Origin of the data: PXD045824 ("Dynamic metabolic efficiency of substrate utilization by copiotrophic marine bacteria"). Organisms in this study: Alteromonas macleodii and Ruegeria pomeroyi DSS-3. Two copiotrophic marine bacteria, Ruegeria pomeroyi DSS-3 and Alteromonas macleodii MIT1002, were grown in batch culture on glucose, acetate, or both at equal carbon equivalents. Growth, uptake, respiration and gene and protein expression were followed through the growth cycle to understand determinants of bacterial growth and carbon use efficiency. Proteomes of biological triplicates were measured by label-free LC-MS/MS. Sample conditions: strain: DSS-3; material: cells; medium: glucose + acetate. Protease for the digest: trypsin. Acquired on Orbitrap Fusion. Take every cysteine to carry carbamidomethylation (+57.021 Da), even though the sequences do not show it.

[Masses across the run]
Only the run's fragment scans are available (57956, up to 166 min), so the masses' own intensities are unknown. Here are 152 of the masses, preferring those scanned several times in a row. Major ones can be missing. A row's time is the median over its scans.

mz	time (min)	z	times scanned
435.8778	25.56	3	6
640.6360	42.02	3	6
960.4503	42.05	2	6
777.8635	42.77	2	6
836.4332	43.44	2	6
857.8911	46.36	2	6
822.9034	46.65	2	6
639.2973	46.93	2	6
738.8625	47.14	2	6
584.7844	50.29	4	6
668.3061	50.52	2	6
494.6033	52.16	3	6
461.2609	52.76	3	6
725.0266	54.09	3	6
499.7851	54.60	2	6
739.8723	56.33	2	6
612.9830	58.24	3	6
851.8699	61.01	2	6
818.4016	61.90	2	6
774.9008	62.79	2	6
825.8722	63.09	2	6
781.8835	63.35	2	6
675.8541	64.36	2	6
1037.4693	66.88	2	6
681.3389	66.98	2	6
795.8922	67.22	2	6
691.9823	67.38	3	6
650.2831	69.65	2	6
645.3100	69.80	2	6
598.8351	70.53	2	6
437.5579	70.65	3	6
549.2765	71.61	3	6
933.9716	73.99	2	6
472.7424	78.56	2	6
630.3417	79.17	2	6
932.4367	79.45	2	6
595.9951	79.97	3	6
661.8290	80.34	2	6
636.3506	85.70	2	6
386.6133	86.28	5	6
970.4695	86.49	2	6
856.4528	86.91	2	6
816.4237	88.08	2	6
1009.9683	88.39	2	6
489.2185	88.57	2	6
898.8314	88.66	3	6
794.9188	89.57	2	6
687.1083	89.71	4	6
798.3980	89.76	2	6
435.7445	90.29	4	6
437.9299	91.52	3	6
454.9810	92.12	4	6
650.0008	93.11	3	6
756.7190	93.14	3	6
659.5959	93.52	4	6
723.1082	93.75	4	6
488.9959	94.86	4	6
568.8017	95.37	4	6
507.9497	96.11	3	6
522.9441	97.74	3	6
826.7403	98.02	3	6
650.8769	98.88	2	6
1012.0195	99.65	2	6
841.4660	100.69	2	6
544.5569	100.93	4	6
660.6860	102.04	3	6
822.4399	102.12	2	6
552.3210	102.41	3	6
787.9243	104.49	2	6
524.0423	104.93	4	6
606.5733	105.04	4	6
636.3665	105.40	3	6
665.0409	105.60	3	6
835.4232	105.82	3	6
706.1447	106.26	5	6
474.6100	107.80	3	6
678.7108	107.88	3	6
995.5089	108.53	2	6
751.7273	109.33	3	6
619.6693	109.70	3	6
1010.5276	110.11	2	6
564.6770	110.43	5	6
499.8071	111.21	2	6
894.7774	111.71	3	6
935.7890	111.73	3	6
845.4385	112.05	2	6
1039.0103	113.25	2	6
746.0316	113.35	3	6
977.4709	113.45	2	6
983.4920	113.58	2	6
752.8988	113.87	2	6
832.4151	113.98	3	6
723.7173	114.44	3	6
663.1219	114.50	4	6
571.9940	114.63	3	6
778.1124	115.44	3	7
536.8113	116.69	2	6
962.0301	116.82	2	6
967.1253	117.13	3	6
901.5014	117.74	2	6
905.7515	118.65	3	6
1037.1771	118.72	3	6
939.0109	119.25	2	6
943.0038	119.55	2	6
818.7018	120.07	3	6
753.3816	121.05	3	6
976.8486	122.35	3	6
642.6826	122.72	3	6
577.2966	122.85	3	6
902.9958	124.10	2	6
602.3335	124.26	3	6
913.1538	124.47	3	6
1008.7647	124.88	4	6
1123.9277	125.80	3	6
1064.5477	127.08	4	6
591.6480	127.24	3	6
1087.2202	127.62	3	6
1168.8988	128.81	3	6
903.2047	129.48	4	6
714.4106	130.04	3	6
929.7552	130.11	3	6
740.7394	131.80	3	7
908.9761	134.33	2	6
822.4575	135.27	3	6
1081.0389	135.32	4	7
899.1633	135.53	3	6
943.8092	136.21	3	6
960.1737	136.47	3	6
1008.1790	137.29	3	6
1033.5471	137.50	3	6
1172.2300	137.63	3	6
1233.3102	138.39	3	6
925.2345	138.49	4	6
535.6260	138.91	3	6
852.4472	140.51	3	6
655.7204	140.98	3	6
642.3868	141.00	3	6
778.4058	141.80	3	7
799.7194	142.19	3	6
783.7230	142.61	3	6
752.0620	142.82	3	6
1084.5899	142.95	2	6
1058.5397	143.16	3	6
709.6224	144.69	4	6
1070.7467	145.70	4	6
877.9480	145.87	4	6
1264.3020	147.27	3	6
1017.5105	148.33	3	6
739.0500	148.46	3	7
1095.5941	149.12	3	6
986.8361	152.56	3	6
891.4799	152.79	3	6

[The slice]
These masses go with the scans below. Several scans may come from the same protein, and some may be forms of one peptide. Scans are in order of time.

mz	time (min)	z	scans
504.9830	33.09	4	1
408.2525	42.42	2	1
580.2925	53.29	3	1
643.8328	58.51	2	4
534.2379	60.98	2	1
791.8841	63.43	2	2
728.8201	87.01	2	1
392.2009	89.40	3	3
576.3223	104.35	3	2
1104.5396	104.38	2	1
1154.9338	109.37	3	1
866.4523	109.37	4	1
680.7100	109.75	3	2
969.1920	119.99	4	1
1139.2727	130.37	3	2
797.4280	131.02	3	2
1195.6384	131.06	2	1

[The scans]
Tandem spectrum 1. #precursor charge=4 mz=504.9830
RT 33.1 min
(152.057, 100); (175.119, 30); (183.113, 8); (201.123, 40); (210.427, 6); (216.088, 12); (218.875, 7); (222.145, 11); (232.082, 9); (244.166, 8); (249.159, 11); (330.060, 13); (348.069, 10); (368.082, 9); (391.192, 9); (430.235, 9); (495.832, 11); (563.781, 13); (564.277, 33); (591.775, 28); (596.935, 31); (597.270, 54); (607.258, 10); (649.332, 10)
Best match: unknown

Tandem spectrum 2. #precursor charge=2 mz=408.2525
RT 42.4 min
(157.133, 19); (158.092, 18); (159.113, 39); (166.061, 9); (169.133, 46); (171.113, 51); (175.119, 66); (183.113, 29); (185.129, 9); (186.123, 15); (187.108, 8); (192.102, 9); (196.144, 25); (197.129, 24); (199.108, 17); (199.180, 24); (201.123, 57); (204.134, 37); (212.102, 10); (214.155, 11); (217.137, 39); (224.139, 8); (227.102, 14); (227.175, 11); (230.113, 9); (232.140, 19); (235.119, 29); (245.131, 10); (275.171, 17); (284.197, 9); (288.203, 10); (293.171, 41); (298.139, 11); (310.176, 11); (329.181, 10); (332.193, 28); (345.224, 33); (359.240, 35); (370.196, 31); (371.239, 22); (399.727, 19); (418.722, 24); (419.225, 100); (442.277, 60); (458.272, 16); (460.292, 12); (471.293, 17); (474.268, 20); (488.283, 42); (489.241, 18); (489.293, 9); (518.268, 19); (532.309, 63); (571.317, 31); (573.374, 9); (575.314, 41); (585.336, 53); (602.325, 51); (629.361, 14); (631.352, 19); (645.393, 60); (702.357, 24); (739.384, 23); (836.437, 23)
Best match: AVILSGAGK - very high
Peak identities:
(157.133, 19) <?>; (158.092, 18) <?>; (159.113, 39) <?>; (166.061, 9) <?>; (169.133, 46) <?>; (171.113, 51) <b2>; (175.119, 66) <?>; (183.113, 29) <?>; (185.129, 9) <?>; (186.123, 15) <y2-H2O>; (187.108, 8) <y2-NH3>; (192.102, 9) <?>; (196.144, 25) <?>; (197.129, 24) <?>; (199.108, 17) <?>; (199.180, 24) <?>; (201.123, 57) <?>; (204.134, 37) <y2>; (212.102, 10) <?>; (214.155, 11) <?>; (217.137, 39) <?>; (224.139, 8) <?>; (227.102, 14) <?>; (227.175, 11) <?>; (230.113, 9) <?>; (232.140, 19) <?>; (235.119, 29) <?>; (245.131, 10) <?>; (275.171, 17) <y3>; (284.197, 9) <b3>; (288.203, 10) <?>; (293.171, 41) <?>; (298.139, 11) <?>; (310.176, 11) <?>; (329.181, 10) <int. LSGA>; (332.193, 28) <y4>; (345.224, 33) <?>; (359.240, 35) <?>; (370.196, 31) <?>; (371.239, 22) <?>; (399.727, 19) <?>; (418.722, 24) <?>; (419.225, 100) <y5>; (442.277, 60) <?>; (458.272, 16) <?>; (460.292, 12) <?>; (471.293, 17) <?>; (474.268, 20) <?>; (488.283, 42) <?>; (489.241, 18) <?>; (489.293, 9) <?>; (518.268, 19) <?>; (532.309, 63) <y6>; (571.317, 31) <?>; (573.374, 9) <?>; (575.314, 41) <?>; (585.336, 53) <?>; (602.325, 51) <?>; (629.361, 14) <?>; (631.352, 19) <?>; (645.393, 60) <y7>; (702.357, 24) <?>; (739.384, 23) <?>; (836.437, 23) <?>
Likely also present: LGDTPHLQEGR (3+, m/z 408.21): 175.119 is y1, 232.140 is y2, 489.241 is y4, 602.325 is y5, 739.384 is y6, 836.437 is y7

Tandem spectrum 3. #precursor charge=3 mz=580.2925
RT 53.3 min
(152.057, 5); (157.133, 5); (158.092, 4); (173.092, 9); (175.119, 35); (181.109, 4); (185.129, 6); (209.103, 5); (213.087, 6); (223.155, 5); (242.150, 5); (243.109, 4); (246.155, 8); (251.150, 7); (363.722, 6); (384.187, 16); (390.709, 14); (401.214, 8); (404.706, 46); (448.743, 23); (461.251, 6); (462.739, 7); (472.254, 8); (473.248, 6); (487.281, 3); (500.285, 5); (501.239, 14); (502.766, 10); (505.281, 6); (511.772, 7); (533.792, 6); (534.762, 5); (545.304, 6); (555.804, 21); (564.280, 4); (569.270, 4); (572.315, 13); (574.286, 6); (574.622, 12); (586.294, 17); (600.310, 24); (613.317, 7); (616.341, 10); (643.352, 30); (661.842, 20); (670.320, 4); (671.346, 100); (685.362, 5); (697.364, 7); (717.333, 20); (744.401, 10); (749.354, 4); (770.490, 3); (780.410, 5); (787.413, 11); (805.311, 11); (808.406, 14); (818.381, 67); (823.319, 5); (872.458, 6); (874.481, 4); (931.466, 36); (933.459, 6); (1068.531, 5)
Best match: RDTGAVAHLTMNAPER - very high
Peak identities:
(152.057, 5) <?>; (157.133, 5) <?>; (158.092, 4) <y1-NH3>; (173.092, 9) <?>; (175.119, 35) <y1>; (181.109, 4) <int. AH-CO>; (185.129, 6) <?>; (209.103, 5) <int. AH>; (213.087, 6) <?>; (223.155, 5) <int. HL-CO>; (242.150, 5) <int. AVA>; (243.109, 4) <?>; (246.155, 8) <?>; (251.150, 7) <int. HL>; (363.722, 6) <?>; (384.187, 16) <y3-NH3>; (390.709, 14) <?>; (401.214, 8) <y3>; (404.706, 46) <b8^2>; (448.743, 23) <?>; (461.251, 6) <b9^2>; (462.739, 7) <?>; (472.254, 8) <y4>; (473.248, 6) <a5>; (487.281, 3) <?>; (500.285, 5) <?>; (501.239, 14) <b5>; (502.766, 10) <b10-H2O^2>; (505.281, 6) <?>; (511.772, 7) <b10^2>; (533.792, 6) <?>; (534.762, 5) <y9^2>; (545.304, 6) <?>; (555.804, 21) <?>; (564.280, 4) <?>; (569.270, 4) <y5-NH3>; (572.315, 13) <a6>; (574.286, 6) <precursor-H2O^3>; (574.622, 12) <precursor-NH3^3>; (586.294, 17) <y5>; (600.310, 24) <b6>; (613.317, 7) <?>; (616.341, 10) <?>; (643.352, 30) <a7>; (661.842, 20) <?>; (670.320, 4) <?>; (671.346, 100) <b7>; (685.362, 5) <?>; (697.364, 7) <?>; (717.333, 20) <y6>; (744.401, 10) <?>; (749.354, 4) <?>; (770.490, 3) <?>; (780.410, 5) <a8>; (787.413, 11) <?>; (805.311, 11) <?>; (808.406, 14) <b8>; (818.381, 67) <y7>; (823.319, 5) <?>; (872.458, 6) <?>; (874.481, 4) <?>; (931.466, 36) <y8>; (933.459, 6) <?>; (1068.531, 5) <y9>

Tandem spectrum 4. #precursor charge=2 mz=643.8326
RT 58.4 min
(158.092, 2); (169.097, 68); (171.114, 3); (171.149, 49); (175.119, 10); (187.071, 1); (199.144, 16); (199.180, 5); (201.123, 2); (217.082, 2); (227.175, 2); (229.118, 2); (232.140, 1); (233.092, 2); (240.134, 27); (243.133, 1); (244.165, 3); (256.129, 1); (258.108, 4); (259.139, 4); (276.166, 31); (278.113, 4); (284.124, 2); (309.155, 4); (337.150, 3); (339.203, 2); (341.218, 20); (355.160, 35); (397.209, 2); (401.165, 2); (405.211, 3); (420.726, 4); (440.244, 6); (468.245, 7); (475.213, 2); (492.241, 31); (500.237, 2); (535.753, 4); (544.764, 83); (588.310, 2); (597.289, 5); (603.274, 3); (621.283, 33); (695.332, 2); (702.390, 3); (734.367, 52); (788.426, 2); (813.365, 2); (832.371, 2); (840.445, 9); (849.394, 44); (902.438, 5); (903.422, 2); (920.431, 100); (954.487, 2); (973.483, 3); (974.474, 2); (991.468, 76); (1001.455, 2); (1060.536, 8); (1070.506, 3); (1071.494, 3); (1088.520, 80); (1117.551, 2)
Best match: VVPAADLESETR - very high
Peak identities:
(158.092, 2) <y1-NH3>; (169.097, 68) <int. PA>; (171.114, 3) <?>; (171.149, 49) <a2>; (175.119, 10) <y1>; (187.071, 1) <int. AD>; (199.144, 16) <b2>; (199.180, 5) <?>; (201.123, 2) <int. DL-CO>; (217.082, 2) <int. ES>; (227.175, 2) <?>; (229.118, 2) <int. DL>; (232.140, 1) <?>; (233.092, 2) <?>; (240.134, 27) <int. PAA>; (243.133, 1) <int. LE>; (244.165, 3) <?>; (256.129, 1) <?>; (258.108, 4) <int. AAD>; (259.139, 4) <y2-NH3>; (276.166, 31) <y2>; (278.113, 4) <?>; (284.124, 2) <?>; (309.155, 4) <?>; (337.150, 3) <?>; (339.203, 2) <int. VPAA>; (341.218, 20) <?>; (355.160, 35) <int. PAAD>; (397.209, 2) <?>; (401.165, 2) <?>; (405.211, 3) <y3>; (420.726, 4) <?>; (440.244, 6) <?>; (468.245, 7) <int. PAADL>; (475.213, 2) <y4-NH3>; (492.241, 31) <y4>; (500.237, 2) <?>; (535.753, 4) <y10-H2O^2>; (544.764, 83) <y10^2>; (588.310, 2) <?>; (597.289, 5) <int. PAADLE>; (603.274, 3) <y5-H2O>; (621.283, 33) <y5>; (695.332, 2) <?>; (702.390, 3) <?>; (734.367, 52) <y6>; (788.426, 2) <?>; (813.365, 2) <?>; (832.371, 2) <y7-NH3>; (840.445, 9) <?>; (849.394, 44) <y7>; (902.438, 5) <?>; (903.422, 2) <?>; (920.431, 100) <y8>; (954.487, 2) <?>; (973.483, 3) <?>; (974.474, 2) <?>; (991.468, 76) <y9>; (1001.455, 2) <?>; (1060.536, 8) <?>; (1070.506, 3) <y10-H2O>; (1071.494, 3) <y10-NH3>; (1088.520, 80) <y10>; (1117.551, 2) <?>

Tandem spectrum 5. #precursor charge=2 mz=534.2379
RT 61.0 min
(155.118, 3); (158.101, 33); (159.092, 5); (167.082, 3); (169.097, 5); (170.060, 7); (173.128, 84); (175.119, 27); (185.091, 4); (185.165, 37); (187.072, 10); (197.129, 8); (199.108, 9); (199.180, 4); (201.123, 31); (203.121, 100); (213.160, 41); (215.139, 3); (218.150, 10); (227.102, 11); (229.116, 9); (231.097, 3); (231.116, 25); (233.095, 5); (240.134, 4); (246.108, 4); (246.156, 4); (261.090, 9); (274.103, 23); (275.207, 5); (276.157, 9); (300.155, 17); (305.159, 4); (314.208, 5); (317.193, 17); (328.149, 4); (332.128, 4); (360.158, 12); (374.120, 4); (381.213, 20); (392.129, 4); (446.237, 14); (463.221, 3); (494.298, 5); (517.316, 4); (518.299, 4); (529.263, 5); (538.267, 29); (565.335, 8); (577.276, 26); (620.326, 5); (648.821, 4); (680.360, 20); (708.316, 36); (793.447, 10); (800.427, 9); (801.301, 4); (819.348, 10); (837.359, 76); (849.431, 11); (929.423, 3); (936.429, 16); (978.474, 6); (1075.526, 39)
Best match: MVEMMEAAR - very high
Peak identities:
(155.118, 3) <?>; (158.101, 33) <?>; (159.092, 5) <?>; (167.082, 3) <?>; (169.097, 5) <?>; (170.060, 7) <?>; (173.128, 84) <?>; (175.119, 27) <y1>; (185.091, 4) <?>; (185.165, 37) <?>; (187.072, 10) <?>; (197.129, 8) <?>; (199.108, 9) <?>; (199.180, 4) <?>; (201.123, 31) <?>; (203.121, 100) <a2>; (213.160, 41) <?>; (215.139, 3) <?>; (218.150, 10) <?>; (227.102, 11) <?>; (229.116, 9) <?>; (231.097, 3) <?>; (231.116, 25) <b2>; (233.095, 5) <?>; (240.134, 4) <?>; (246.108, 4) <?>; (246.156, 4) <y2>; (261.090, 9) <?>; (274.103, 23) <?>; (275.207, 5) <?>; (276.157, 9) <?>; (300.155, 17) <?>; (305.159, 4) <?>; (314.208, 5) <?>; (317.193, 17) <y3>; (328.149, 4) <?>; (332.128, 4) <int. MEA>; (360.158, 12) <b3>; (374.120, 4) <int. EMM-H2O>; (381.213, 20) <?>; (392.129, 4) <int. EMM>; (446.237, 14) <y4>; (463.221, 3) <?>; (494.298, 5) <?>; (517.316, 4) <?>; (518.299, 4) <?>; (529.263, 5) <?>; (538.267, 29) <?>; (565.335, 8) <?>; (577.276, 26) <y5>; (620.326, 5) <?>; (648.821, 4) <?>; (680.360, 20) <?>; (708.316, 36) <y6>; (793.447, 10) <?>; (800.427, 9) <?>; (801.301, 4) <?>; (819.348, 10) <y7-H2O>; (837.359, 76) <y7>; (849.431, 11) <?>; (929.423, 3) <?>; (936.429, 16) <y8>; (978.474, 6) <?>; (1075.526, 39) <?>
Likely also present: TVIVIPETQSEEKK (3+, m/z 534.30): 201.123 is b2, 275.207 is y2, 314.208 is b3, 620.326 is y5, 849.431 is y7, 978.474 is y8, 1075.526 is y9

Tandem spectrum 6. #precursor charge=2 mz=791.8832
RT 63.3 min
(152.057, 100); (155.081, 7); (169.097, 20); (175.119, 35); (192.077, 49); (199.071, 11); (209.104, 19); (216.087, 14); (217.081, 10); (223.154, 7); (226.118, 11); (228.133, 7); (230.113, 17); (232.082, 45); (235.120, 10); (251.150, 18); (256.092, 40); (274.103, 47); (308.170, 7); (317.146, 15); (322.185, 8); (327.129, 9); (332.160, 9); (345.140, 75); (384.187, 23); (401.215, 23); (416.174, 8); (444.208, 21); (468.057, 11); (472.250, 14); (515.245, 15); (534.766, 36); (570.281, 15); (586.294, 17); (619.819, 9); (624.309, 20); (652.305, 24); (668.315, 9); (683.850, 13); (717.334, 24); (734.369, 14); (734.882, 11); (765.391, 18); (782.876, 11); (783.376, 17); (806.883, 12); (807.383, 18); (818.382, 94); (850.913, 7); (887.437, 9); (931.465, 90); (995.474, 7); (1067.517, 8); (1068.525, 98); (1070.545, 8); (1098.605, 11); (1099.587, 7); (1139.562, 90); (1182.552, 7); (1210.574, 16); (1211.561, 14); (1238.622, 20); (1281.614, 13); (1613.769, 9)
Relative to scan 3, this peptide measures about 156.10 Da lighter. Shared peaks include that scan's y3, y4, y5, y6, y7, y8, y9 and y9^2. Moved by the same mass: scan 3's b5 to 345.140 (b4 here), b6 to 444.208 (b5 here), b7 to 515.245 (b6 here), b8 to 652.305 (b7 here).
Best match: DTGAVAHLTMNAPER - very high
Peak identities:
(152.057, 100) <?>; (155.081, 7) <?>; (169.097, 20) <int. AP>; (175.119, 35) <y1>; (192.077, 49) <?>; (199.071, 11) <b2-H2O>; (209.104, 19) <int. AH>; (216.087, 14) <?>; (217.081, 10) <b2>; (223.154, 7) <int. HL-CO>; (226.118, 11) <?>; (228.133, 7) <int. GAV>; (230.113, 17) <int. TGA>; (232.082, 45) <?>; (235.120, 10) <?>; (251.150, 18) <int. HL>; (256.092, 40) <b3-H2O>; (274.103, 47) <b3>; (308.170, 7) <int. VAH>; (317.146, 15) <a4>; (322.185, 8) <int. AHL>; (327.129, 9) <b4-H2O>; (332.160, 9) <?>; (345.140, 75) <b4>; (384.187, 23) <y3-NH3>; (401.215, 23) <y3>; (416.174, 8) <?>; (444.208, 21) <b5>; (468.057, 11) <?>; (472.250, 14) <y4>; (515.245, 15) <b6>; (534.766, 36) <y9^2>; (570.281, 15) <y10^2>; (586.294, 17) <y5>; (619.819, 9) <y11^2>; (624.309, 20) <a7>; (652.305, 24) <b7>; (668.315, 9) <?>; (683.850, 13) <y13^2>; (717.334, 24) <y6>; (734.369, 14) <y14^2>; (734.882, 11) <?>; (765.391, 18) <b8>; (782.876, 11) <precursor-H2O^2>; (783.376, 17) <precursor-NH3^2>; (806.883, 12) <?>; (807.383, 18) <?>; (818.382, 94) <y7>; (850.913, 7) <?>; (887.437, 9) <?>; (931.465, 90) <y8>; (995.474, 7) <?>; (1067.517, 8) <?>; (1068.525, 98) <y9>; (1070.545, 8) <?>; (1098.605, 11) <?>; (1099.587, 7) <?>; (1139.562, 90) <y10>; (1182.552, 7) <b12>; (1210.574, 16) <?>; (1211.561, 14) <?>; (1238.622, 20) <y11>; (1281.614, 13) <?>; (1613.769, 9) <?>

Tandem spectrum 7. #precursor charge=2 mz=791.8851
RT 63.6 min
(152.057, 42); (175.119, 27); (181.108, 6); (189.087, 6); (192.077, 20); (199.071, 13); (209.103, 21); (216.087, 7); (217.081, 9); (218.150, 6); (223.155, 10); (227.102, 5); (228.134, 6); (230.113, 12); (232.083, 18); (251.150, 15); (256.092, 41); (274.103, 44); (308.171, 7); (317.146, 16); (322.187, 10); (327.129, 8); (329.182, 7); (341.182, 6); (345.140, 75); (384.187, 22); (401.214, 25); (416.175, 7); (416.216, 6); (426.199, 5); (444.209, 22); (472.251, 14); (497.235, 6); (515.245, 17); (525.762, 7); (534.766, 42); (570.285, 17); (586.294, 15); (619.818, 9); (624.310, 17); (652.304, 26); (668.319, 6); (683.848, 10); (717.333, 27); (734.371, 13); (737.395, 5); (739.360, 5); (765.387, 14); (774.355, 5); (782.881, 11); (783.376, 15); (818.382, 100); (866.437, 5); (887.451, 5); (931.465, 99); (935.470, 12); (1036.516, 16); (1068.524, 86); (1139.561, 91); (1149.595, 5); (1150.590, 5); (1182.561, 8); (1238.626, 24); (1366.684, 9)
Same precursor as scan 6 and at about the same time. Shared peaks include scan 6's y9, y9^2, y10, y10^2, y11, y11^2, y13^2 and y14^2.
Best match: DTGAVAHLTMNAPER - very high
Peak identities:
(152.057, 42) <?>; (175.119, 27) <y1>; (181.108, 6) <int. AH-CO>; (189.087, 6) <a2>; (192.077, 20) <?>; (199.071, 13) <b2-H2O>; (209.103, 21) <int. AH>; (216.087, 7) <?>; (217.081, 9) <b2>; (218.150, 6) <?>; (223.155, 10) <int. HL-CO>; (227.102, 5) <int. PE>; (228.134, 6) <int. GAV>; (230.113, 12) <int. TGA>; (232.083, 18) <?>; (251.150, 15) <int. HL>; (256.092, 41) <b3-H2O>; (274.103, 44) <b3>; (308.171, 7) <int. VAH>; (317.146, 16) <a4>; (322.187, 10) <int. AHL>; (327.129, 8) <b4-H2O>; (329.182, 7) <int. TGAV>; (341.182, 6) <?>; (345.140, 75) <b4>; (384.187, 22) <y3-NH3>; (401.214, 25) <y3>; (416.175, 7) <?>; (416.216, 6) <a5>; (426.199, 5) <b5-H2O>; (444.209, 22) <b5>; (472.251, 14) <y4>; (497.235, 6) <b6-H2O>; (515.245, 17) <b6>; (525.762, 7) <y9-H2O^2>; (534.766, 42) <y9^2>; (570.285, 17) <y10^2>; (586.294, 15) <y5>; (619.818, 9) <y11^2>; (624.310, 17) <a7>; (652.304, 26) <b7>; (668.319, 6) <?>; (683.848, 10) <y13^2>; (717.333, 27) <y6>; (734.371, 13) <y14^2>; (737.395, 5) <a8>; (739.360, 5) <?>; (765.387, 14) <b8>; (774.355, 5) <?>; (782.881, 11) <precursor-H2O^2>; (783.376, 15) <precursor-NH3^2>; (818.382, 100) <y7>; (866.437, 5) <b9>; (887.451, 5) <?>; (931.465, 99) <y8>; (935.470, 12) <?>; (1036.516, 16) <?>; (1068.524, 86) <y9>; (1139.561, 91) <y10>; (1149.595, 5) <?>; (1150.590, 5) <?>; (1182.561, 8) <b12>; (1238.626, 24) <y11>; (1366.684, 9) <y13>

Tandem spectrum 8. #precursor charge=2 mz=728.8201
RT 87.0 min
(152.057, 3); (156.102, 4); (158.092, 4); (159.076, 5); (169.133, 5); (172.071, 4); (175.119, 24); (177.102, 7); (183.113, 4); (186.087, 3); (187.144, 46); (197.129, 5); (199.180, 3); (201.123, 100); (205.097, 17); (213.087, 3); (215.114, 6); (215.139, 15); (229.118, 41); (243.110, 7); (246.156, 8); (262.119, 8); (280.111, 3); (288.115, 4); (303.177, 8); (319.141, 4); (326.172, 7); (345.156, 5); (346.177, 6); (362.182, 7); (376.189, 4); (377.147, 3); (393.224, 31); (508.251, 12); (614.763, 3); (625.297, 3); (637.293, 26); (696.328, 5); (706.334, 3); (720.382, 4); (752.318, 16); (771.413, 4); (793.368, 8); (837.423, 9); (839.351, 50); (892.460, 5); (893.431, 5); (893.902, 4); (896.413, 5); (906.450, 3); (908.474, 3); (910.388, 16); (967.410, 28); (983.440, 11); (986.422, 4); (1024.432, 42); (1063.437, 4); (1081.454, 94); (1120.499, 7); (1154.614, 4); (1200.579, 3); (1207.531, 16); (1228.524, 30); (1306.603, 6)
Best match: DIFGGGASDEDFAR - very high
Peak identities:
(152.057, 3) <?>; (156.102, 4) <?>; (158.092, 4) <y1-NH3>; (159.076, 5) <int. AS>; (169.133, 5) <?>; (172.071, 4) <int. GGG>; (175.119, 24) <y1>; (177.102, 7) <int. FG-CO>; (183.113, 4) <?>; (186.087, 3) <int. GGA>; (187.144, 46) <?>; (197.129, 5) <?>; (199.180, 3) <?>; (201.123, 100) <a2>; (205.097, 17) <int. FG>; (213.087, 3) <?>; (215.114, 6) <?>; (215.139, 15) <?>; (229.118, 41) <b2>; (243.110, 7) <int. GGGA>; (246.156, 8) <y2>; (262.119, 8) <int. FGG>; (280.111, 3) <?>; (288.115, 4) <?>; (303.177, 8) <?>; (319.141, 4) <int. FGGG>; (326.172, 7) <?>; (345.156, 5) <?>; (346.177, 6) <?>; (362.182, 7) <?>; (376.189, 4) <b3>; (377.147, 3) <?>; (393.224, 31) <y3>; (508.251, 12) <y4>; (614.763, 3) <y12^2>; (625.297, 3) <?>; (637.293, 26) <y5>; (696.328, 5) <?>; (706.334, 3) <?>; (720.382, 4) <?>; (752.318, 16) <y6>; (771.413, 4) <?>; (793.368, 8) <?>; (837.423, 9) <?>; (839.351, 50) <y7>; (892.460, 5) <?>; (893.431, 5) <?>; (893.902, 4) <?>; (896.413, 5) <?>; (906.450, 3) <?>; (908.474, 3) <?>; (910.388, 16) <y8>; (967.410, 28) <y9>; (983.440, 11) <?>; (986.422, 4) <?>; (1024.432, 42) <y10>; (1063.437, 4) <y11-H2O>; (1081.454, 94) <y11>; (1120.499, 7) <?>; (1154.614, 4) <?>; (1200.579, 3) <?>; (1207.531, 16) <?>; (1228.524, 30) <y12>; (1306.603, 6) <?>

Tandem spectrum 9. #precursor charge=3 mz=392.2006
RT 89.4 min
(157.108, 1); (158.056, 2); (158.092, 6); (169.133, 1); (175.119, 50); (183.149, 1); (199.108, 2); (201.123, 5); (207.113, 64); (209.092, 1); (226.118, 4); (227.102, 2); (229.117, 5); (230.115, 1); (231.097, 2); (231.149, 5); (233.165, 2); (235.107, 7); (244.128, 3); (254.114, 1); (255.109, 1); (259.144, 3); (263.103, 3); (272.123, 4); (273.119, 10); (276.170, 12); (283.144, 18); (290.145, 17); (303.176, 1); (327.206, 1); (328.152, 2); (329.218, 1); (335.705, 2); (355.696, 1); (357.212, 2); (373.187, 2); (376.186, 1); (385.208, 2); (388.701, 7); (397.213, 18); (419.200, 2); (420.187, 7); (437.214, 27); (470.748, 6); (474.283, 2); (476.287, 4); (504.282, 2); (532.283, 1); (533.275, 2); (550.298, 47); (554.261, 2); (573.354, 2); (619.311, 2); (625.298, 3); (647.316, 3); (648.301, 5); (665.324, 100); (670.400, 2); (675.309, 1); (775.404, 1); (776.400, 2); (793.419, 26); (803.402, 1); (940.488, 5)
Best match: AYFKDLFDR - very high
Peak identities:
(157.108, 1) <y1-H2O>; (158.056, 2) <?>; (158.092, 6) <y1-NH3>; (169.133, 1) <?>; (175.119, 50) <y1>; (183.149, 1) <?>; (199.108, 2) <?>; (201.123, 5) <int. DL-CO>; (207.113, 64) <a2>; (209.092, 1) <?>; (226.118, 4) <?>; (227.102, 2) <?>; (229.117, 5) <int. DL>; (230.115, 1) <?>; (231.097, 2) <?>; (231.149, 5) <?>; (233.165, 2) <?>; (235.107, 7) <b2>; (244.128, 3) <int. KD>; (254.114, 1) <?>; (255.109, 1) <?>; (259.144, 3) <?>; (263.103, 3) <int. FD>; (272.123, 4) <?>; (273.119, 10) <y2-NH3>; (276.170, 12) <int. FK>; (283.144, 18) <?>; (290.145, 17) <y2>; (303.176, 1) <?>; (327.206, 1) <?>; (328.152, 2) <?>; (329.218, 1) <?>; (335.705, 2) <?>; (355.696, 1) <?>; (357.212, 2) <int. KDL>; (373.187, 2) <?>; (376.186, 1) <int. DLF>; (385.208, 2) <?>; (388.701, 7) <y6-NH3^2>; (397.213, 18) <y6^2>; (419.200, 2) <y3-H2O>; (420.187, 7) <y3-NH3>; (437.214, 27) <y3>; (470.748, 6) <y7^2>; (474.283, 2) <?>; (476.287, 4) <?>; (504.282, 2) <int. FKDL>; (532.283, 1) <y4-H2O>; (533.275, 2) <y4-NH3>; (550.298, 47) <y4>; (554.261, 2) <int. YFKD>; (573.354, 2) <?>; (619.311, 2) <?>; (625.298, 3) <b5>; (647.316, 3) <y5-H2O>; (648.301, 5) <y5-NH3>; (665.324, 100) <y5>; (670.400, 2) <?>; (675.309, 1) <?>; (775.404, 1) <y6-H2O>; (776.400, 2) <y6-NH3>; (793.419, 26) <y6>; (803.402, 1) <?>; (940.488, 5) <y7>

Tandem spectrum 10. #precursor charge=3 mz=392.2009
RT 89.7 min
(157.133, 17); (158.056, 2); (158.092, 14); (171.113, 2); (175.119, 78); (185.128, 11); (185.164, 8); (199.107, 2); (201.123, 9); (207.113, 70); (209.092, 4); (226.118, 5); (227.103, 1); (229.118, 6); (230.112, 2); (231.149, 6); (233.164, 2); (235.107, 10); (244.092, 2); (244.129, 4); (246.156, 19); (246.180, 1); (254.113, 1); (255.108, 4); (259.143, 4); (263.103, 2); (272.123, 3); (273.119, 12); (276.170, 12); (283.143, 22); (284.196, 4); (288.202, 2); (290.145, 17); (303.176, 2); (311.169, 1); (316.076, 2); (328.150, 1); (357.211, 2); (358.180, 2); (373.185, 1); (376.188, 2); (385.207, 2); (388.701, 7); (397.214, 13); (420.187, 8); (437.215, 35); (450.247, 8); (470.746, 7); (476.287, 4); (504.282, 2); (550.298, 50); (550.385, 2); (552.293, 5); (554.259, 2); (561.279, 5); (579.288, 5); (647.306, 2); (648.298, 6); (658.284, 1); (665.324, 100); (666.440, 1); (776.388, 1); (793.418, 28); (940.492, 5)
Same precursor as scan 9 and at about the same time. Recurring here: scan 9's y2, y3, y4, y5, y6, y6^2, y7 and y7^2.
Best match: AYFKDLFDR - very high
Peak identities:
(157.133, 17) <?>; (158.056, 2) <?>; (158.092, 14) <y1-NH3>; (171.113, 2) <?>; (175.119, 78) <y1>; (185.128, 11) <?>; (185.164, 8) <?>; (199.107, 2) <?>; (201.123, 9) <int. DL-CO>; (207.113, 70) <a2>; (209.092, 4) <?>; (226.118, 5) <?>; (227.103, 1) <?>; (229.118, 6) <int. DL>; (230.112, 2) <?>; (231.149, 6) <?>; (233.164, 2) <?>; (235.107, 10) <b2>; (244.092, 2) <?>; (244.129, 4) <int. KD>; (246.156, 19) <?>; (246.180, 1) <?>; (254.113, 1) <?>; (255.108, 4) <?>; (259.143, 4) <?>; (263.103, 2) <int. FD>; (272.123, 3) <?>; (273.119, 12) <y2-NH3>; (276.170, 12) <int. FK>; (283.143, 22) <?>; (284.196, 4) <?>; (288.202, 2) <?>; (290.145, 17) <y2>; (303.176, 2) <?>; (311.169, 1) <?>; (316.076, 2) <?>; (328.150, 1) <?>; (357.211, 2) <int. KDL>; (358.180, 2) <?>; (373.185, 1) <?>; (376.188, 2) <int. DLF>; (385.207, 2) <?>; (388.701, 7) <y6-NH3^2>; (397.214, 13) <y6^2>; (420.187, 8) <y3-NH3>; (437.215, 35) <y3>; (450.247, 8) <?>; (470.746, 7) <y7^2>; (476.287, 4) <?>; (504.282, 2) <int. FKDL>; (550.298, 50) <y4>; (550.385, 2) <?>; (552.293, 5) <?>; (554.259, 2) <int. YFKD>; (561.279, 5) <?>; (579.288, 5) <?>; (647.306, 2) <?>; (648.298, 6) <y5-NH3>; (658.284, 1) <?>; (665.324, 100) <y5>; (666.440, 1) <?>; (776.388, 1) <y6-NH3>; (793.418, 28) <y6>; (940.492, 5) <y7>

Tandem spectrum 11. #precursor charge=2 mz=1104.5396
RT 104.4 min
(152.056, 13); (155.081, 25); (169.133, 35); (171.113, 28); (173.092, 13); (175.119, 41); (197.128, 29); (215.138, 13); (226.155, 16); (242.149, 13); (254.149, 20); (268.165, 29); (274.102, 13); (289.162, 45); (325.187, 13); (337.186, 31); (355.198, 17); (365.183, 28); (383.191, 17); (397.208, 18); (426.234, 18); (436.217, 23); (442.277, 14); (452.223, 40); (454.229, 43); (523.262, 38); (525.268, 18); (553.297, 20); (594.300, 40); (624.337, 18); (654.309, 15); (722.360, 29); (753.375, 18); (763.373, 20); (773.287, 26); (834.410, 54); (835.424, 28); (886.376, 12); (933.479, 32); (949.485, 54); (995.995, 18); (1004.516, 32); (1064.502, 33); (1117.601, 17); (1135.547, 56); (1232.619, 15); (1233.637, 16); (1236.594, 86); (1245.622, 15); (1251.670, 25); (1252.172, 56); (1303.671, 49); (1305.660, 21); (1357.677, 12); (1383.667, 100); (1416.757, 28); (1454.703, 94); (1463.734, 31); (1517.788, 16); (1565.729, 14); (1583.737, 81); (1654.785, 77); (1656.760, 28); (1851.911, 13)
Best match: unidentified

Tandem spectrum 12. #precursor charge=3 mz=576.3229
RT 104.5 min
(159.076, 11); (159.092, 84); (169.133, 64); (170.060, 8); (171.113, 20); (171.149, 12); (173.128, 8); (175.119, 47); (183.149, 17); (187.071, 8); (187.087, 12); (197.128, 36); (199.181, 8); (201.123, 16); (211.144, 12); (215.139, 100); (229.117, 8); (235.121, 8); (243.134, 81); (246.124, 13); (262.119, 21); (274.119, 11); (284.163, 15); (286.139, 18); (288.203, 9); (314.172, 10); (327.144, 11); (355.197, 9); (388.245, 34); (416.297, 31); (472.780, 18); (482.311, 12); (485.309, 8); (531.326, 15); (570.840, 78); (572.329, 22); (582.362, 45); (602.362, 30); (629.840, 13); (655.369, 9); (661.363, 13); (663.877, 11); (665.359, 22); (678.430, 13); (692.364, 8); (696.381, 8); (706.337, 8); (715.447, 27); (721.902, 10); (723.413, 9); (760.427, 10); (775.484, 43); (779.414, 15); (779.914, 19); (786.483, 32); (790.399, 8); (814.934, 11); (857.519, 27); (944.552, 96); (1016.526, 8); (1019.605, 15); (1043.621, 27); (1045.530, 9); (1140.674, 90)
Best match: LEASWPVSAALADKLR - very high
Peak identities:
(159.076, 11) <int. AS>; (159.092, 84) <imm W>; (169.133, 64) <int. PV-CO>; (170.060, 8) <?>; (171.113, 20) <?>; (171.149, 12) <?>; (173.128, 8) <?>; (175.119, 47) <y1>; (183.149, 17) <?>; (187.071, 8) <int. AD>; (187.087, 12) <?>; (197.128, 36) <int. PV>; (199.181, 8) <?>; (201.123, 16) <?>; (211.144, 12) <?>; (215.139, 100) <a2>; (229.117, 8) <?>; (235.121, 8) <?>; (243.134, 81) <b2>; (246.124, 13) <int. SW-CO>; (262.119, 21) <?>; (274.119, 11) <int. SW>; (284.163, 15) <?>; (286.139, 18) <?>; (288.203, 9) <y2>; (314.172, 10) <b3>; (327.144, 11) <?>; (355.197, 9) <int. PVSA>; (388.245, 34) <?>; (416.297, 31) <y3>; (472.780, 18) <y9^2>; (482.311, 12) <?>; (485.309, 8) <?>; (531.326, 15) <y4>; (570.840, 78) <y11^2>; (572.329, 22) <?>; (582.362, 45) <?>; (602.362, 30) <y5>; (629.840, 13) <?>; (655.369, 9) <y12-NH3^2>; (661.363, 13) <?>; (663.877, 11) <y12^2>; (665.359, 22) <?>; (678.430, 13) <?>; (692.364, 8) <?>; (696.381, 8) <?>; (706.337, 8) <?>; (715.447, 27) <y6>; (721.902, 10) <?>; (723.413, 9) <?>; (760.427, 10) <?>; (775.484, 43) <?>; (779.414, 15) <?>; (779.914, 19) <?>; (786.483, 32) <y7>; (790.399, 8) <?>; (814.934, 11) <?>; (857.519, 27) <y8>; (944.552, 96) <y9>; (1016.526, 8) <?>; (1019.605, 15) <?>; (1043.621, 27) <y10>; (1045.530, 9) <?>; (1140.674, 90) <y11>

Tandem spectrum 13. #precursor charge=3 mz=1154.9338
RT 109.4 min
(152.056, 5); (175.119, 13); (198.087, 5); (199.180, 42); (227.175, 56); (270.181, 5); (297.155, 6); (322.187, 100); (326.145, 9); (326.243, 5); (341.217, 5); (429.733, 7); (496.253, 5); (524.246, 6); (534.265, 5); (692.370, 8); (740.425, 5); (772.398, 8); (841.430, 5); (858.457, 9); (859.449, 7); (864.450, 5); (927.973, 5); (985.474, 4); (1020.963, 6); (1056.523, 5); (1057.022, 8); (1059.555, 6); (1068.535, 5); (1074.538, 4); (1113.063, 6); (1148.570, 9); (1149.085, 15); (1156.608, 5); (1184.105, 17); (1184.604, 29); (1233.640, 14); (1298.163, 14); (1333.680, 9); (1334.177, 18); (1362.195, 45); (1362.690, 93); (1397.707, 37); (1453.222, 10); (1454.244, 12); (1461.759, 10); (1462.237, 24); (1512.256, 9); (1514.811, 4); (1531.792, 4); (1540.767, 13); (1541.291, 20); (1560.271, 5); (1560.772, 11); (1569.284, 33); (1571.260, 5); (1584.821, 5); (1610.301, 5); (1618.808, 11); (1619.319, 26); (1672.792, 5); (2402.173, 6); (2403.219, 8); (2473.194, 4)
Best match: LLVGGTQAGAEVAALQEQASNAPVTVEPARPDFR - very high
Peak identities:
(152.056, 5) <?>; (175.119, 13) <y1>; (198.087, 5) <?>; (199.180, 42) <a2>; (227.175, 56) <b2>; (270.181, 5) <int. LVG>; (297.155, 6) <?>; (322.187, 100) <y2>; (326.145, 9) <?>; (326.243, 5) <b3>; (341.217, 5) <?>; (429.733, 7) <y7^2>; (496.253, 5) <?>; (524.246, 6) <?>; (534.265, 5) <y4>; (692.370, 8) <y12^2>; (740.425, 5) <b8>; (772.398, 8) <?>; (841.430, 5) <y7-NH3>; (858.457, 9) <y7>; (859.449, 7) <?>; (864.450, 5) <?>; (927.973, 5) <y17^2>; (985.474, 4) <?>; (1020.963, 6) <?>; (1056.523, 5) <y19^2>; (1057.022, 8) <y19^2 isotope>; (1059.555, 6) <?>; (1068.535, 5) <?>; (1074.538, 4) <?>; (1113.063, 6) <y20^2>; (1148.570, 9) <?>; (1149.085, 15) <?>; (1156.608, 5) <?>; (1184.105, 17) <y22^2>; (1184.604, 29) <y22^2 isotope>; (1233.640, 14) <y23^2>; (1298.163, 14) <y24^2>; (1333.680, 9) <y25^2>; (1334.177, 18) <y25^2 isotope>; (1362.195, 45) <y26^2>; (1362.690, 93) <y26^2 isotope>; (1397.707, 37) <y27^2>; (1453.222, 10) <y28-NH3^2>; (1454.244, 12) <?>; (1461.759, 10) <?>; (1462.237, 24) <?>; (1512.256, 9) <y29^2>; (1514.811, 4) <?>; (1531.792, 4) <?>; (1540.767, 13) <y30^2>; (1541.291, 20) <?>; (1560.271, 5) <y31-H2O^2>; (1560.772, 11) <y31-NH3^2>; (1569.284, 33) <y31^2>; (1571.260, 5) <?>; (1584.821, 5) <?>; (1610.301, 5) <y32-NH3^2>; (1618.808, 11) <y32^2>; (1619.319, 26) <y32^2 isotope>; (1672.792, 5) <?>; (2402.173, 6) <?>; (2403.219, 8) <?>; (2473.194, 4) <?>

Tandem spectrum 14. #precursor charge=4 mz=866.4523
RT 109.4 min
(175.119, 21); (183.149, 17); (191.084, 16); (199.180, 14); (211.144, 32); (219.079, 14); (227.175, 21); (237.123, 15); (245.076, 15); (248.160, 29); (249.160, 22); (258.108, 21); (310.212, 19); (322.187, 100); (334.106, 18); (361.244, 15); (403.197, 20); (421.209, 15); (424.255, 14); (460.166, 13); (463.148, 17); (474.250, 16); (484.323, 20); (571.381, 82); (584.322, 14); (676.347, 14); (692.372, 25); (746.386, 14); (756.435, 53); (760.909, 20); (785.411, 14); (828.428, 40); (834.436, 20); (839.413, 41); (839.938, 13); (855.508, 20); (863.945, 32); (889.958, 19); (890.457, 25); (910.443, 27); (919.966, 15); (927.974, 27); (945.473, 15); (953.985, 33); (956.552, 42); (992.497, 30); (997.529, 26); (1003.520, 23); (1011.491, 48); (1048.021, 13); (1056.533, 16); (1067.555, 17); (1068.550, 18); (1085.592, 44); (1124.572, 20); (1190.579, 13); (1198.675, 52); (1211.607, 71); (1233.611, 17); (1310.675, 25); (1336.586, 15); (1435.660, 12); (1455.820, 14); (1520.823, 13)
The same neutral mass as scan 13, at another charge and at about the same time. The peaks in common include that scan's b2, y1, y2, y12^2, y17^2 and y19^2.
Best match: LLVGGTQAGAEVAALQEQASNAPVTVEPARPDFR - high
Peak identities:
(175.119, 21) <y1>; (183.149, 17) <?>; (191.084, 16) <?>; (199.180, 14) <a2>; (211.144, 32) <?>; (219.079, 14) <?>; (227.175, 21) <b2>; (237.123, 15) <?>; (245.076, 15) <?>; (248.160, 29) <?>; (249.160, 22) <?>; (258.108, 21) <int. GAE>; (310.212, 19) <?>; (322.187, 100) <y2>; (334.106, 18) <?>; (361.244, 15) <?>; (403.197, 20) <?>; (421.209, 15) <?>; (424.255, 14) <?>; (460.166, 13) <?>; (463.148, 17) <?>; (474.250, 16) <?>; (484.323, 20) <?>; (571.381, 82) <?>; (584.322, 14) <?>; (676.347, 14) <?>; (692.372, 25) <y12^2>; (746.386, 14) <?>; (756.435, 53) <?>; (760.909, 20) <?>; (785.411, 14) <?>; (828.428, 40) <y15^2>; (834.436, 20) <?>; (839.413, 41) <?>; (839.938, 13) <?>; (855.508, 20) <?>; (863.945, 32) <y16^2>; (889.958, 19) <?>; (890.457, 25) <?>; (910.443, 27) <?>; (919.966, 15) <?>; (927.974, 27) <y17^2>; (945.473, 15) <?>; (953.985, 33) <?>; (956.552, 42) <?>; (992.497, 30) <y18^2>; (997.529, 26) <b11>; (1003.520, 23) <?>; (1011.491, 48) <?>; (1048.021, 13) <y19-NH3^2>; (1056.533, 16) <y19^2>; (1067.555, 17) <?>; (1068.550, 18) <y9-H2O>; (1085.592, 44) <?>; (1124.572, 20) <?>; (1190.579, 13) <?>; (1198.675, 52) <?>; (1211.607, 71) <?>; (1233.611, 17) <?>; (1310.675, 25) <?>; (1336.586, 15) <?>; (1435.660, 12) <?>; (1455.820, 14) <?>; (1520.823, 13) <?>
Likely also present: LYGSILETVGNTPVIR (2+, m/z 866.48): 421.209 is b4, 484.323 is y4, 756.435 is y7, 855.508 is y8, 956.552 is y9, 1085.592 is y10, 1198.675 is y11, 1455.820 is y14

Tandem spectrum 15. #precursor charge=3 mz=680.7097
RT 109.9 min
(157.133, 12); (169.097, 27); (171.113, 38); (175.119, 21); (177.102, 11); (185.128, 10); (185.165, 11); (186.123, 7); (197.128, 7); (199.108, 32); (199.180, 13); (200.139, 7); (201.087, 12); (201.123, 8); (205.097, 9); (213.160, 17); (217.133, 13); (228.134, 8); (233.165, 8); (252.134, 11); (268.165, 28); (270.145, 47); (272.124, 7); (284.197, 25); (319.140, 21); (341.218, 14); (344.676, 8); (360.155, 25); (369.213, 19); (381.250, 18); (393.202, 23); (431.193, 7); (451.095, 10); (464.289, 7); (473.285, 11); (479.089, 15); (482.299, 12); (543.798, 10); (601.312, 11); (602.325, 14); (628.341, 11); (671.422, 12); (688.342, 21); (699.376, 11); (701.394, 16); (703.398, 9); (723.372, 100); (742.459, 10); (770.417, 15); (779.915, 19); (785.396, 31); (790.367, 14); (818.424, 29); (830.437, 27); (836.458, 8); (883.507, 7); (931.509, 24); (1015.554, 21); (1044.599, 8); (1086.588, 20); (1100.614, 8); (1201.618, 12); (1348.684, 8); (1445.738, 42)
Best match: TPAVLIPFDAGKEVEQGLR - very high
Peak identities:
(157.133, 12) <?>; (169.097, 27) <int. PA>; (171.113, 38) <a2>; (175.119, 21) <y1>; (177.102, 11) <?>; (185.128, 10) <?>; (185.165, 11) <int. VL-CO>; (186.123, 7) <int. GK>; (197.128, 7) <?>; (199.108, 32) <b2>; (199.180, 13) <?>; (200.139, 7) <?>; (201.087, 12) <?>; (201.123, 8) <?>; (205.097, 9) <?>; (213.160, 17) <int. VL>; (217.133, 13) <?>; (228.134, 8) <?>; (233.165, 8) <?>; (252.134, 11) <b3-H2O>; (268.165, 28) <int. PAV>; (270.145, 47) <b3>; (272.124, 7) <?>; (284.197, 25) <int. AVL>; (319.140, 21) <?>; (341.218, 14) <a4>; (344.676, 8) <?>; (360.155, 25) <int. PFD>; (369.213, 19) <b4>; (381.250, 18) <int. PAVL>; (393.202, 23) <?>; (431.193, 7) <int. PFDA>; (451.095, 10) <?>; (464.289, 7) <b5-H2O>; (473.285, 11) <y4>; (479.089, 15) <?>; (482.299, 12) <b5>; (543.798, 10) <y10^2>; (601.312, 11) <y11^2>; (602.325, 14) <y5>; (628.341, 11) <?>; (671.422, 12) <?>; (688.342, 21) <?>; (699.376, 11) <?>; (701.394, 16) <y6>; (703.398, 9) <?>; (723.372, 100) <y13^2>; (742.459, 10) <?>; (770.417, 15) <?>; (779.915, 19) <y14^2>; (785.396, 31) <?>; (790.367, 14) <?>; (818.424, 29) <?>; (830.437, 27) <y7>; (836.458, 8) <y15^2>; (883.507, 7) <?>; (931.509, 24) <?>; (1015.554, 21) <y9>; (1044.599, 8) <?>; (1086.588, 20) <y10>; (1100.614, 8) <?>; (1201.618, 12) <y11>; (1348.684, 8) <y12>; (1445.738, 42) <y13>

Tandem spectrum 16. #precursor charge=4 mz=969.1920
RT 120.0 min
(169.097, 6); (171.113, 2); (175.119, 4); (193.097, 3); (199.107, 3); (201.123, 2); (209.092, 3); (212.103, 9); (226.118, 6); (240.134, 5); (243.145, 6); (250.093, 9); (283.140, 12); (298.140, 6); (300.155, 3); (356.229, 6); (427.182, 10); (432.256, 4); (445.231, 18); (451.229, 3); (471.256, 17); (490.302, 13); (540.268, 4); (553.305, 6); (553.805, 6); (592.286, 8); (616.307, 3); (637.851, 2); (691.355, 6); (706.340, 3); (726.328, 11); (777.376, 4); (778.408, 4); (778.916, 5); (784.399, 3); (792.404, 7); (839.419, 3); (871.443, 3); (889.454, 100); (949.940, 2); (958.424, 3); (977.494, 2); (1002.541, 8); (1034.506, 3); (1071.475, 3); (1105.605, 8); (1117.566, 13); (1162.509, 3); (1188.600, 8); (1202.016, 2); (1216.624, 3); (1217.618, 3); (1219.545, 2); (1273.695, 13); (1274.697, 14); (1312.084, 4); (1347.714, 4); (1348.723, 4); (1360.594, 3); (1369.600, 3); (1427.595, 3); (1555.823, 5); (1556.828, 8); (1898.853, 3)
Best match: no peptide assigned

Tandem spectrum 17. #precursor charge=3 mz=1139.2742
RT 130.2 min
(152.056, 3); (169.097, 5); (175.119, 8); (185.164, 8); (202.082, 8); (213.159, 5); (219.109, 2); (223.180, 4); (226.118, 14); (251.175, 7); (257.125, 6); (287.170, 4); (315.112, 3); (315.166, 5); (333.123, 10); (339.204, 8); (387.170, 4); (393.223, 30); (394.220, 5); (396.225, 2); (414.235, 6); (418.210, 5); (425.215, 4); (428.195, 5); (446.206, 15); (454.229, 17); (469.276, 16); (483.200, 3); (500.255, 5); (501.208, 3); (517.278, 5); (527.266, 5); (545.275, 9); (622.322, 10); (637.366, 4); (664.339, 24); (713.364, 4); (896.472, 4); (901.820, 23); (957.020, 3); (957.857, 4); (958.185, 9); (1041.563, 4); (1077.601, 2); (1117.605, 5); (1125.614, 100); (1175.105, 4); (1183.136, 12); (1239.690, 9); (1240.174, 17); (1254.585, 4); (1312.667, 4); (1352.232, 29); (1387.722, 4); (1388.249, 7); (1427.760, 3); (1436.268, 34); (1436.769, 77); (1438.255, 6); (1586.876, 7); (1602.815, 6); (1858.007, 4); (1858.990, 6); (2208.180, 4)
Best match: LVSGGMPAPQLDPAGLELVQLPPLRSDGVDFAR - high
Peak identities:
(152.056, 3) <?>; (169.097, 5) <int. PA>; (175.119, 8) <y1>; (185.164, 8) <a2>; (202.082, 8) <int. SGG>; (213.159, 5) <b2>; (219.109, 2) <?>; (223.180, 4) <?>; (226.118, 14) <int. PQ>; (251.175, 7) <?>; (257.125, 6) <?>; (287.170, 4) <?>; (315.112, 3) <?>; (315.166, 5) <?>; (333.123, 10) <int. SGGM>; (339.204, 8) <b4-H2O>; (387.170, 4) <?>; (393.223, 30) <y3>; (394.220, 5) <?>; (396.225, 2) <b5-H2O>; (414.235, 6) <b5>; (418.210, 5) <?>; (425.215, 4) <?>; (428.195, 5) <?>; (446.206, 15) <?>; (454.229, 17) <int. PQLD>; (469.276, 16) <?>; (483.200, 3) <?>; (500.255, 5) <?>; (501.208, 3) <?>; (517.278, 5) <a6>; (527.266, 5) <b6-H2O>; (545.275, 9) <b6>; (622.322, 10) <int. PAPQLD>; (637.366, 4) <?>; (664.339, 24) <y6>; (713.364, 4) <b8>; (896.472, 4) <?>; (901.820, 23) <?>; (957.020, 3) <?>; (957.857, 4) <?>; (958.185, 9) <?>; (1041.563, 4) <y19^2>; (1077.601, 2) <?>; (1117.605, 5) <?>; (1125.614, 100) <y21^2>; (1175.105, 4) <?>; (1183.136, 12) <y22^2>; (1239.690, 9) <?>; (1240.174, 17) <?>; (1254.585, 4) <?>; (1312.667, 4) <y12-NH3>; (1352.232, 29) <y25^2>; (1387.722, 4) <?>; (1388.249, 7) <?>; (1427.760, 3) <y27-NH3^2>; (1436.268, 34) <y27^2>; (1436.769, 77) <y27^2 isotope>; (1438.255, 6) <?>; (1586.876, 7) <?>; (1602.815, 6) <?>; (1858.007, 4) <?>; (1858.990, 6) <?>; (2208.180, 4) <?>

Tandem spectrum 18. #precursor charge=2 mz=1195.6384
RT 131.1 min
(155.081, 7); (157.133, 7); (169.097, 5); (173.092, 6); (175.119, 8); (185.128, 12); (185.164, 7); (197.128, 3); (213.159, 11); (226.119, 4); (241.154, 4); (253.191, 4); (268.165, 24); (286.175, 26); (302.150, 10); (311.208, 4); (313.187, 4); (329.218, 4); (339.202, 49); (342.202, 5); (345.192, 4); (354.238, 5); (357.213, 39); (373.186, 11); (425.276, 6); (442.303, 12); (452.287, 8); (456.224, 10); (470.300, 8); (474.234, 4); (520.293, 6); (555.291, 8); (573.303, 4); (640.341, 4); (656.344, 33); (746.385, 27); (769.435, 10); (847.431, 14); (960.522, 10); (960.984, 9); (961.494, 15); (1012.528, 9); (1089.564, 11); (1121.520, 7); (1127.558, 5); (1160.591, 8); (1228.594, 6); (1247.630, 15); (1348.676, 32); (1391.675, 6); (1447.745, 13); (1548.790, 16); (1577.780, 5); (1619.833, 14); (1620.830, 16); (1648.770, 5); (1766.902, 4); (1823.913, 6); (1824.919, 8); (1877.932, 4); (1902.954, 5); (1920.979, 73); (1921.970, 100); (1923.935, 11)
Best match: ALTALPGFATVTSAELTPETLMR - very high
Peak identities:
(155.081, 7) <int. PG>; (157.133, 7) <a2>; (169.097, 5) <?>; (173.092, 6) <int. TA>; (175.119, 8) <y1>; (185.128, 12) <b2>; (185.164, 7) <?>; (197.128, 3) <?>; (213.159, 11) <?>; (226.119, 4) <?>; (241.154, 4) <?>; (253.191, 4) <?>; (268.165, 24) <b3-H2O>; (286.175, 26) <b3>; (302.150, 10) <int. PGF>; (311.208, 4) <?>; (313.187, 4) <?>; (329.218, 4) <a4>; (339.202, 49) <b4-H2O>; (342.202, 5) <?>; (345.192, 4) <?>; (354.238, 5) <?>; (357.213, 39) <b4>; (373.186, 11) <int. PGFA>; (425.276, 6) <?>; (442.303, 12) <a5>; (452.287, 8) <b5-H2O>; (456.224, 10) <?>; (470.300, 8) <b5>; (474.234, 4) <int. PGFAT>; (520.293, 6) <y4>; (555.291, 8) <?>; (573.303, 4) <int. PGFATV>; (640.341, 4) <?>; (656.344, 33) <?>; (746.385, 27) <y6>; (769.435, 10) <?>; (847.431, 14) <y7>; (960.522, 10) <y8>; (960.984, 9) <y18^2>; (961.494, 15) <y18^2 isotope>; (1012.528, 9) <?>; (1089.564, 11) <y9>; (1121.520, 7) <?>; (1127.558, 5) <?>; (1160.591, 8) <y10>; (1228.594, 6) <?>; (1247.630, 15) <y11>; (1348.676, 32) <y12>; (1391.675, 6) <?>; (1447.745, 13) <y13>; (1548.790, 16) <y14>; (1577.780, 5) <?>; (1619.833, 14) <y15>; (1620.830, 16) <y15 isotope>; (1648.770, 5) <?>; (1766.902, 4) <y16>; (1823.913, 6) <y17>; (1824.919, 8) <y17 isotope>; (1877.932, 4) <?>; (1902.954, 5) <y18-H2O>; (1920.979, 73) <y18>; (1921.970, 100) <y18 isotope>; (1923.935, 11) <?>

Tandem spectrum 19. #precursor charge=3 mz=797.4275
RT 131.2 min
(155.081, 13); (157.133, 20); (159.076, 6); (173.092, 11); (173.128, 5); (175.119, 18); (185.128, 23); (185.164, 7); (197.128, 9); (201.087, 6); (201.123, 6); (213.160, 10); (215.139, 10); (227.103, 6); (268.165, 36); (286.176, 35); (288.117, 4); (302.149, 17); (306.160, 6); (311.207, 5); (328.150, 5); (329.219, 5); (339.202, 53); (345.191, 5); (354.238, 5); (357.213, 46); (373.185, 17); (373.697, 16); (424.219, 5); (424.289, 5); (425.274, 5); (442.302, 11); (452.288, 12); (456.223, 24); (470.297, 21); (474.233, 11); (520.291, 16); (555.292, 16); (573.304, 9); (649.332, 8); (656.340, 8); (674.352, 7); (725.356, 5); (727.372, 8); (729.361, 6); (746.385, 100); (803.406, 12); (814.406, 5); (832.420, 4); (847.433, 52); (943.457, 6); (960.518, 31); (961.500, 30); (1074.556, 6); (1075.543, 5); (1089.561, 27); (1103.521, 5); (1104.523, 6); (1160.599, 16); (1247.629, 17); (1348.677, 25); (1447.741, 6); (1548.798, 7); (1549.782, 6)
The same neutral mass as scan 18, in a different charge state and at about the same time. Shared peaks include scan 18's y7, y8, y9, y10, y11, y12, y13 and y14.
Best match: ALTALPGFATVTSAELTPETLMR - very high
Peak identities:
(155.081, 13) <int. PG>; (157.133, 20) <a2>; (159.076, 6) <int. SA>; (173.092, 11) <int. TA>; (173.128, 5) <int. TV-CO>; (175.119, 18) <y1>; (185.128, 23) <b2>; (185.164, 7) <?>; (197.128, 9) <int. LT-H2O>; (201.087, 6) <int. AE>; (201.123, 6) <int. TV>; (213.160, 10) <?>; (215.139, 10) <int. LT>; (227.103, 6) <int. PE>; (268.165, 36) <b3-H2O>; (286.176, 35) <b3>; (288.117, 4) <int. SAE>; (302.149, 17) <int. PGF>; (306.160, 6) <y2>; (311.207, 5) <?>; (328.150, 5) <int. TPE>; (329.219, 5) <a4>; (339.202, 53) <b4-H2O>; (345.191, 5) <?>; (354.238, 5) <?>; (357.213, 46) <b4>; (373.185, 17) <int. PGFA>; (373.697, 16) <y6^2>; (424.219, 5) <y7^2>; (424.289, 5) <?>; (425.274, 5) <?>; (442.302, 11) <a5>; (452.288, 12) <b5-H2O>; (456.223, 24) <?>; (470.297, 21) <b5>; (474.233, 11) <int. PGFAT>; (520.291, 16) <y4>; (555.292, 16) <?>; (573.304, 9) <int. PGFATV>; (649.332, 8) <y5>; (656.340, 8) <?>; (674.352, 7) <?>; (725.356, 5) <?>; (727.372, 8) <?>; (729.361, 6) <y6-NH3>; (746.385, 100) <y6>; (803.406, 12) <?>; (814.406, 5) <?>; (832.420, 4) <?>; (847.433, 52) <y7>; (943.457, 6) <?>; (960.518, 31) <y8>; (961.500, 30) <?>; (1074.556, 6) <?>; (1075.543, 5) <?>; (1089.561, 27) <y9>; (1103.521, 5) <?>; (1104.523, 6) <?>; (1160.599, 16) <y10>; (1247.629, 17) <y11>; (1348.677, 25) <y12>; (1447.741, 6) <y13>; (1548.798, 7) <y14>; (1549.782, 6) <?>

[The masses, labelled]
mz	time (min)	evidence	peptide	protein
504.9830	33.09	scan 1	unknown	-
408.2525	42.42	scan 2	AVILSGAGK	Enoyl-CoA hydratase domain-containing protein 3, mitochondrial (Q5LSS9)
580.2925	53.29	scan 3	RDTGAVAHLTMNAPER	Enoyl-CoA hydratase domain-containing protein 3, mitochondrial (Q5LSS9)
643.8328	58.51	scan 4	VVPAADLESETR	Enoyl-CoA hydratase domain-containing protein 3, mitochondrial (Q5LSS9)
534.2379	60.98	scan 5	MVEMMEAAR	Glycosyl transferase family 28 C-terminal domain-containing protein (Q5LVZ3)
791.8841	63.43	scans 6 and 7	DTGAVAHLTMNAPER	Enoyl-CoA hydratase domain-containing protein 3, mitochondrial (Q5LSS9)
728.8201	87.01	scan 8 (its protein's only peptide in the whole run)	DIFGGGASDEDFAR	Metallo-beta-lactamase family protein (Q5LWB3) (rests on one peptide)
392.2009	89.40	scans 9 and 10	AYFKDLFDR	Enoyl-CoA hydratase domain-containing protein 3, mitochondrial (Q5LSS9)
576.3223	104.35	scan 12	LEASWPVSAALADKLR	Glycosyl transferase family 28 C-terminal domain-containing protein (Q5LVZ3)
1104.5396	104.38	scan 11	unknown	-
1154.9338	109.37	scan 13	LLVGGTQAGAEVAALQEQASNAPVTVEPARPDFR	Glycosyl transferase family 28 C-terminal domain-containing protein (Q5LVZ3)
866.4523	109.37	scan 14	LLVGGTQAGAEVAALQEQASNAPVTVEPARPDFR	Glycosyl transferase family 28 C-terminal domain-containing protein (Q5LVZ3)
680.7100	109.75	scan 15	TPAVLIPFDAGKEVEQGLR	Glycosyl transferase family 28 C-terminal domain-containing protein (Q5LVZ3)
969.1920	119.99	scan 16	unknown	-
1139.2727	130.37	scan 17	LVSGGMPAPQLDPAGLELVQLPPLRSDGVDFAR	Glycosyl transferase family 28 C-terminal domain-containing protein (Q5LVZ3)
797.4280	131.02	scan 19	ALTALPGFATVTSAELTPETLMR	Glycosyl transferase family 28 C-terminal domain-containing protein (Q5LVZ3)
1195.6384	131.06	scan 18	ALTALPGFATVTSAELTPETLMR	Glycosyl transferase family 28 C-terminal domain-containing protein (Q5LVZ3)

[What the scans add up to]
- Scans 2, 3, 4, 6, 7, 9 and 10: 5 peptides of Enoyl-CoA hydratase domain-containing protein 3, mitochondrial (SPO1687, Q5LSS9). These scans cover residues 7-22, 49-57, 80-88 and 184-195 of its 261 residues.
- Scans 5, 12, 13, 14, 15, 17, 18 and 19: 6 peptides of Glycosyl transferase family 28 C-terminal domain-containing protein (SPO0551, Q5LVZ3). These scans cover residues 35-67, 174-189, 242-275, 301-319, 322-344 and 371-379 of its 379 residues.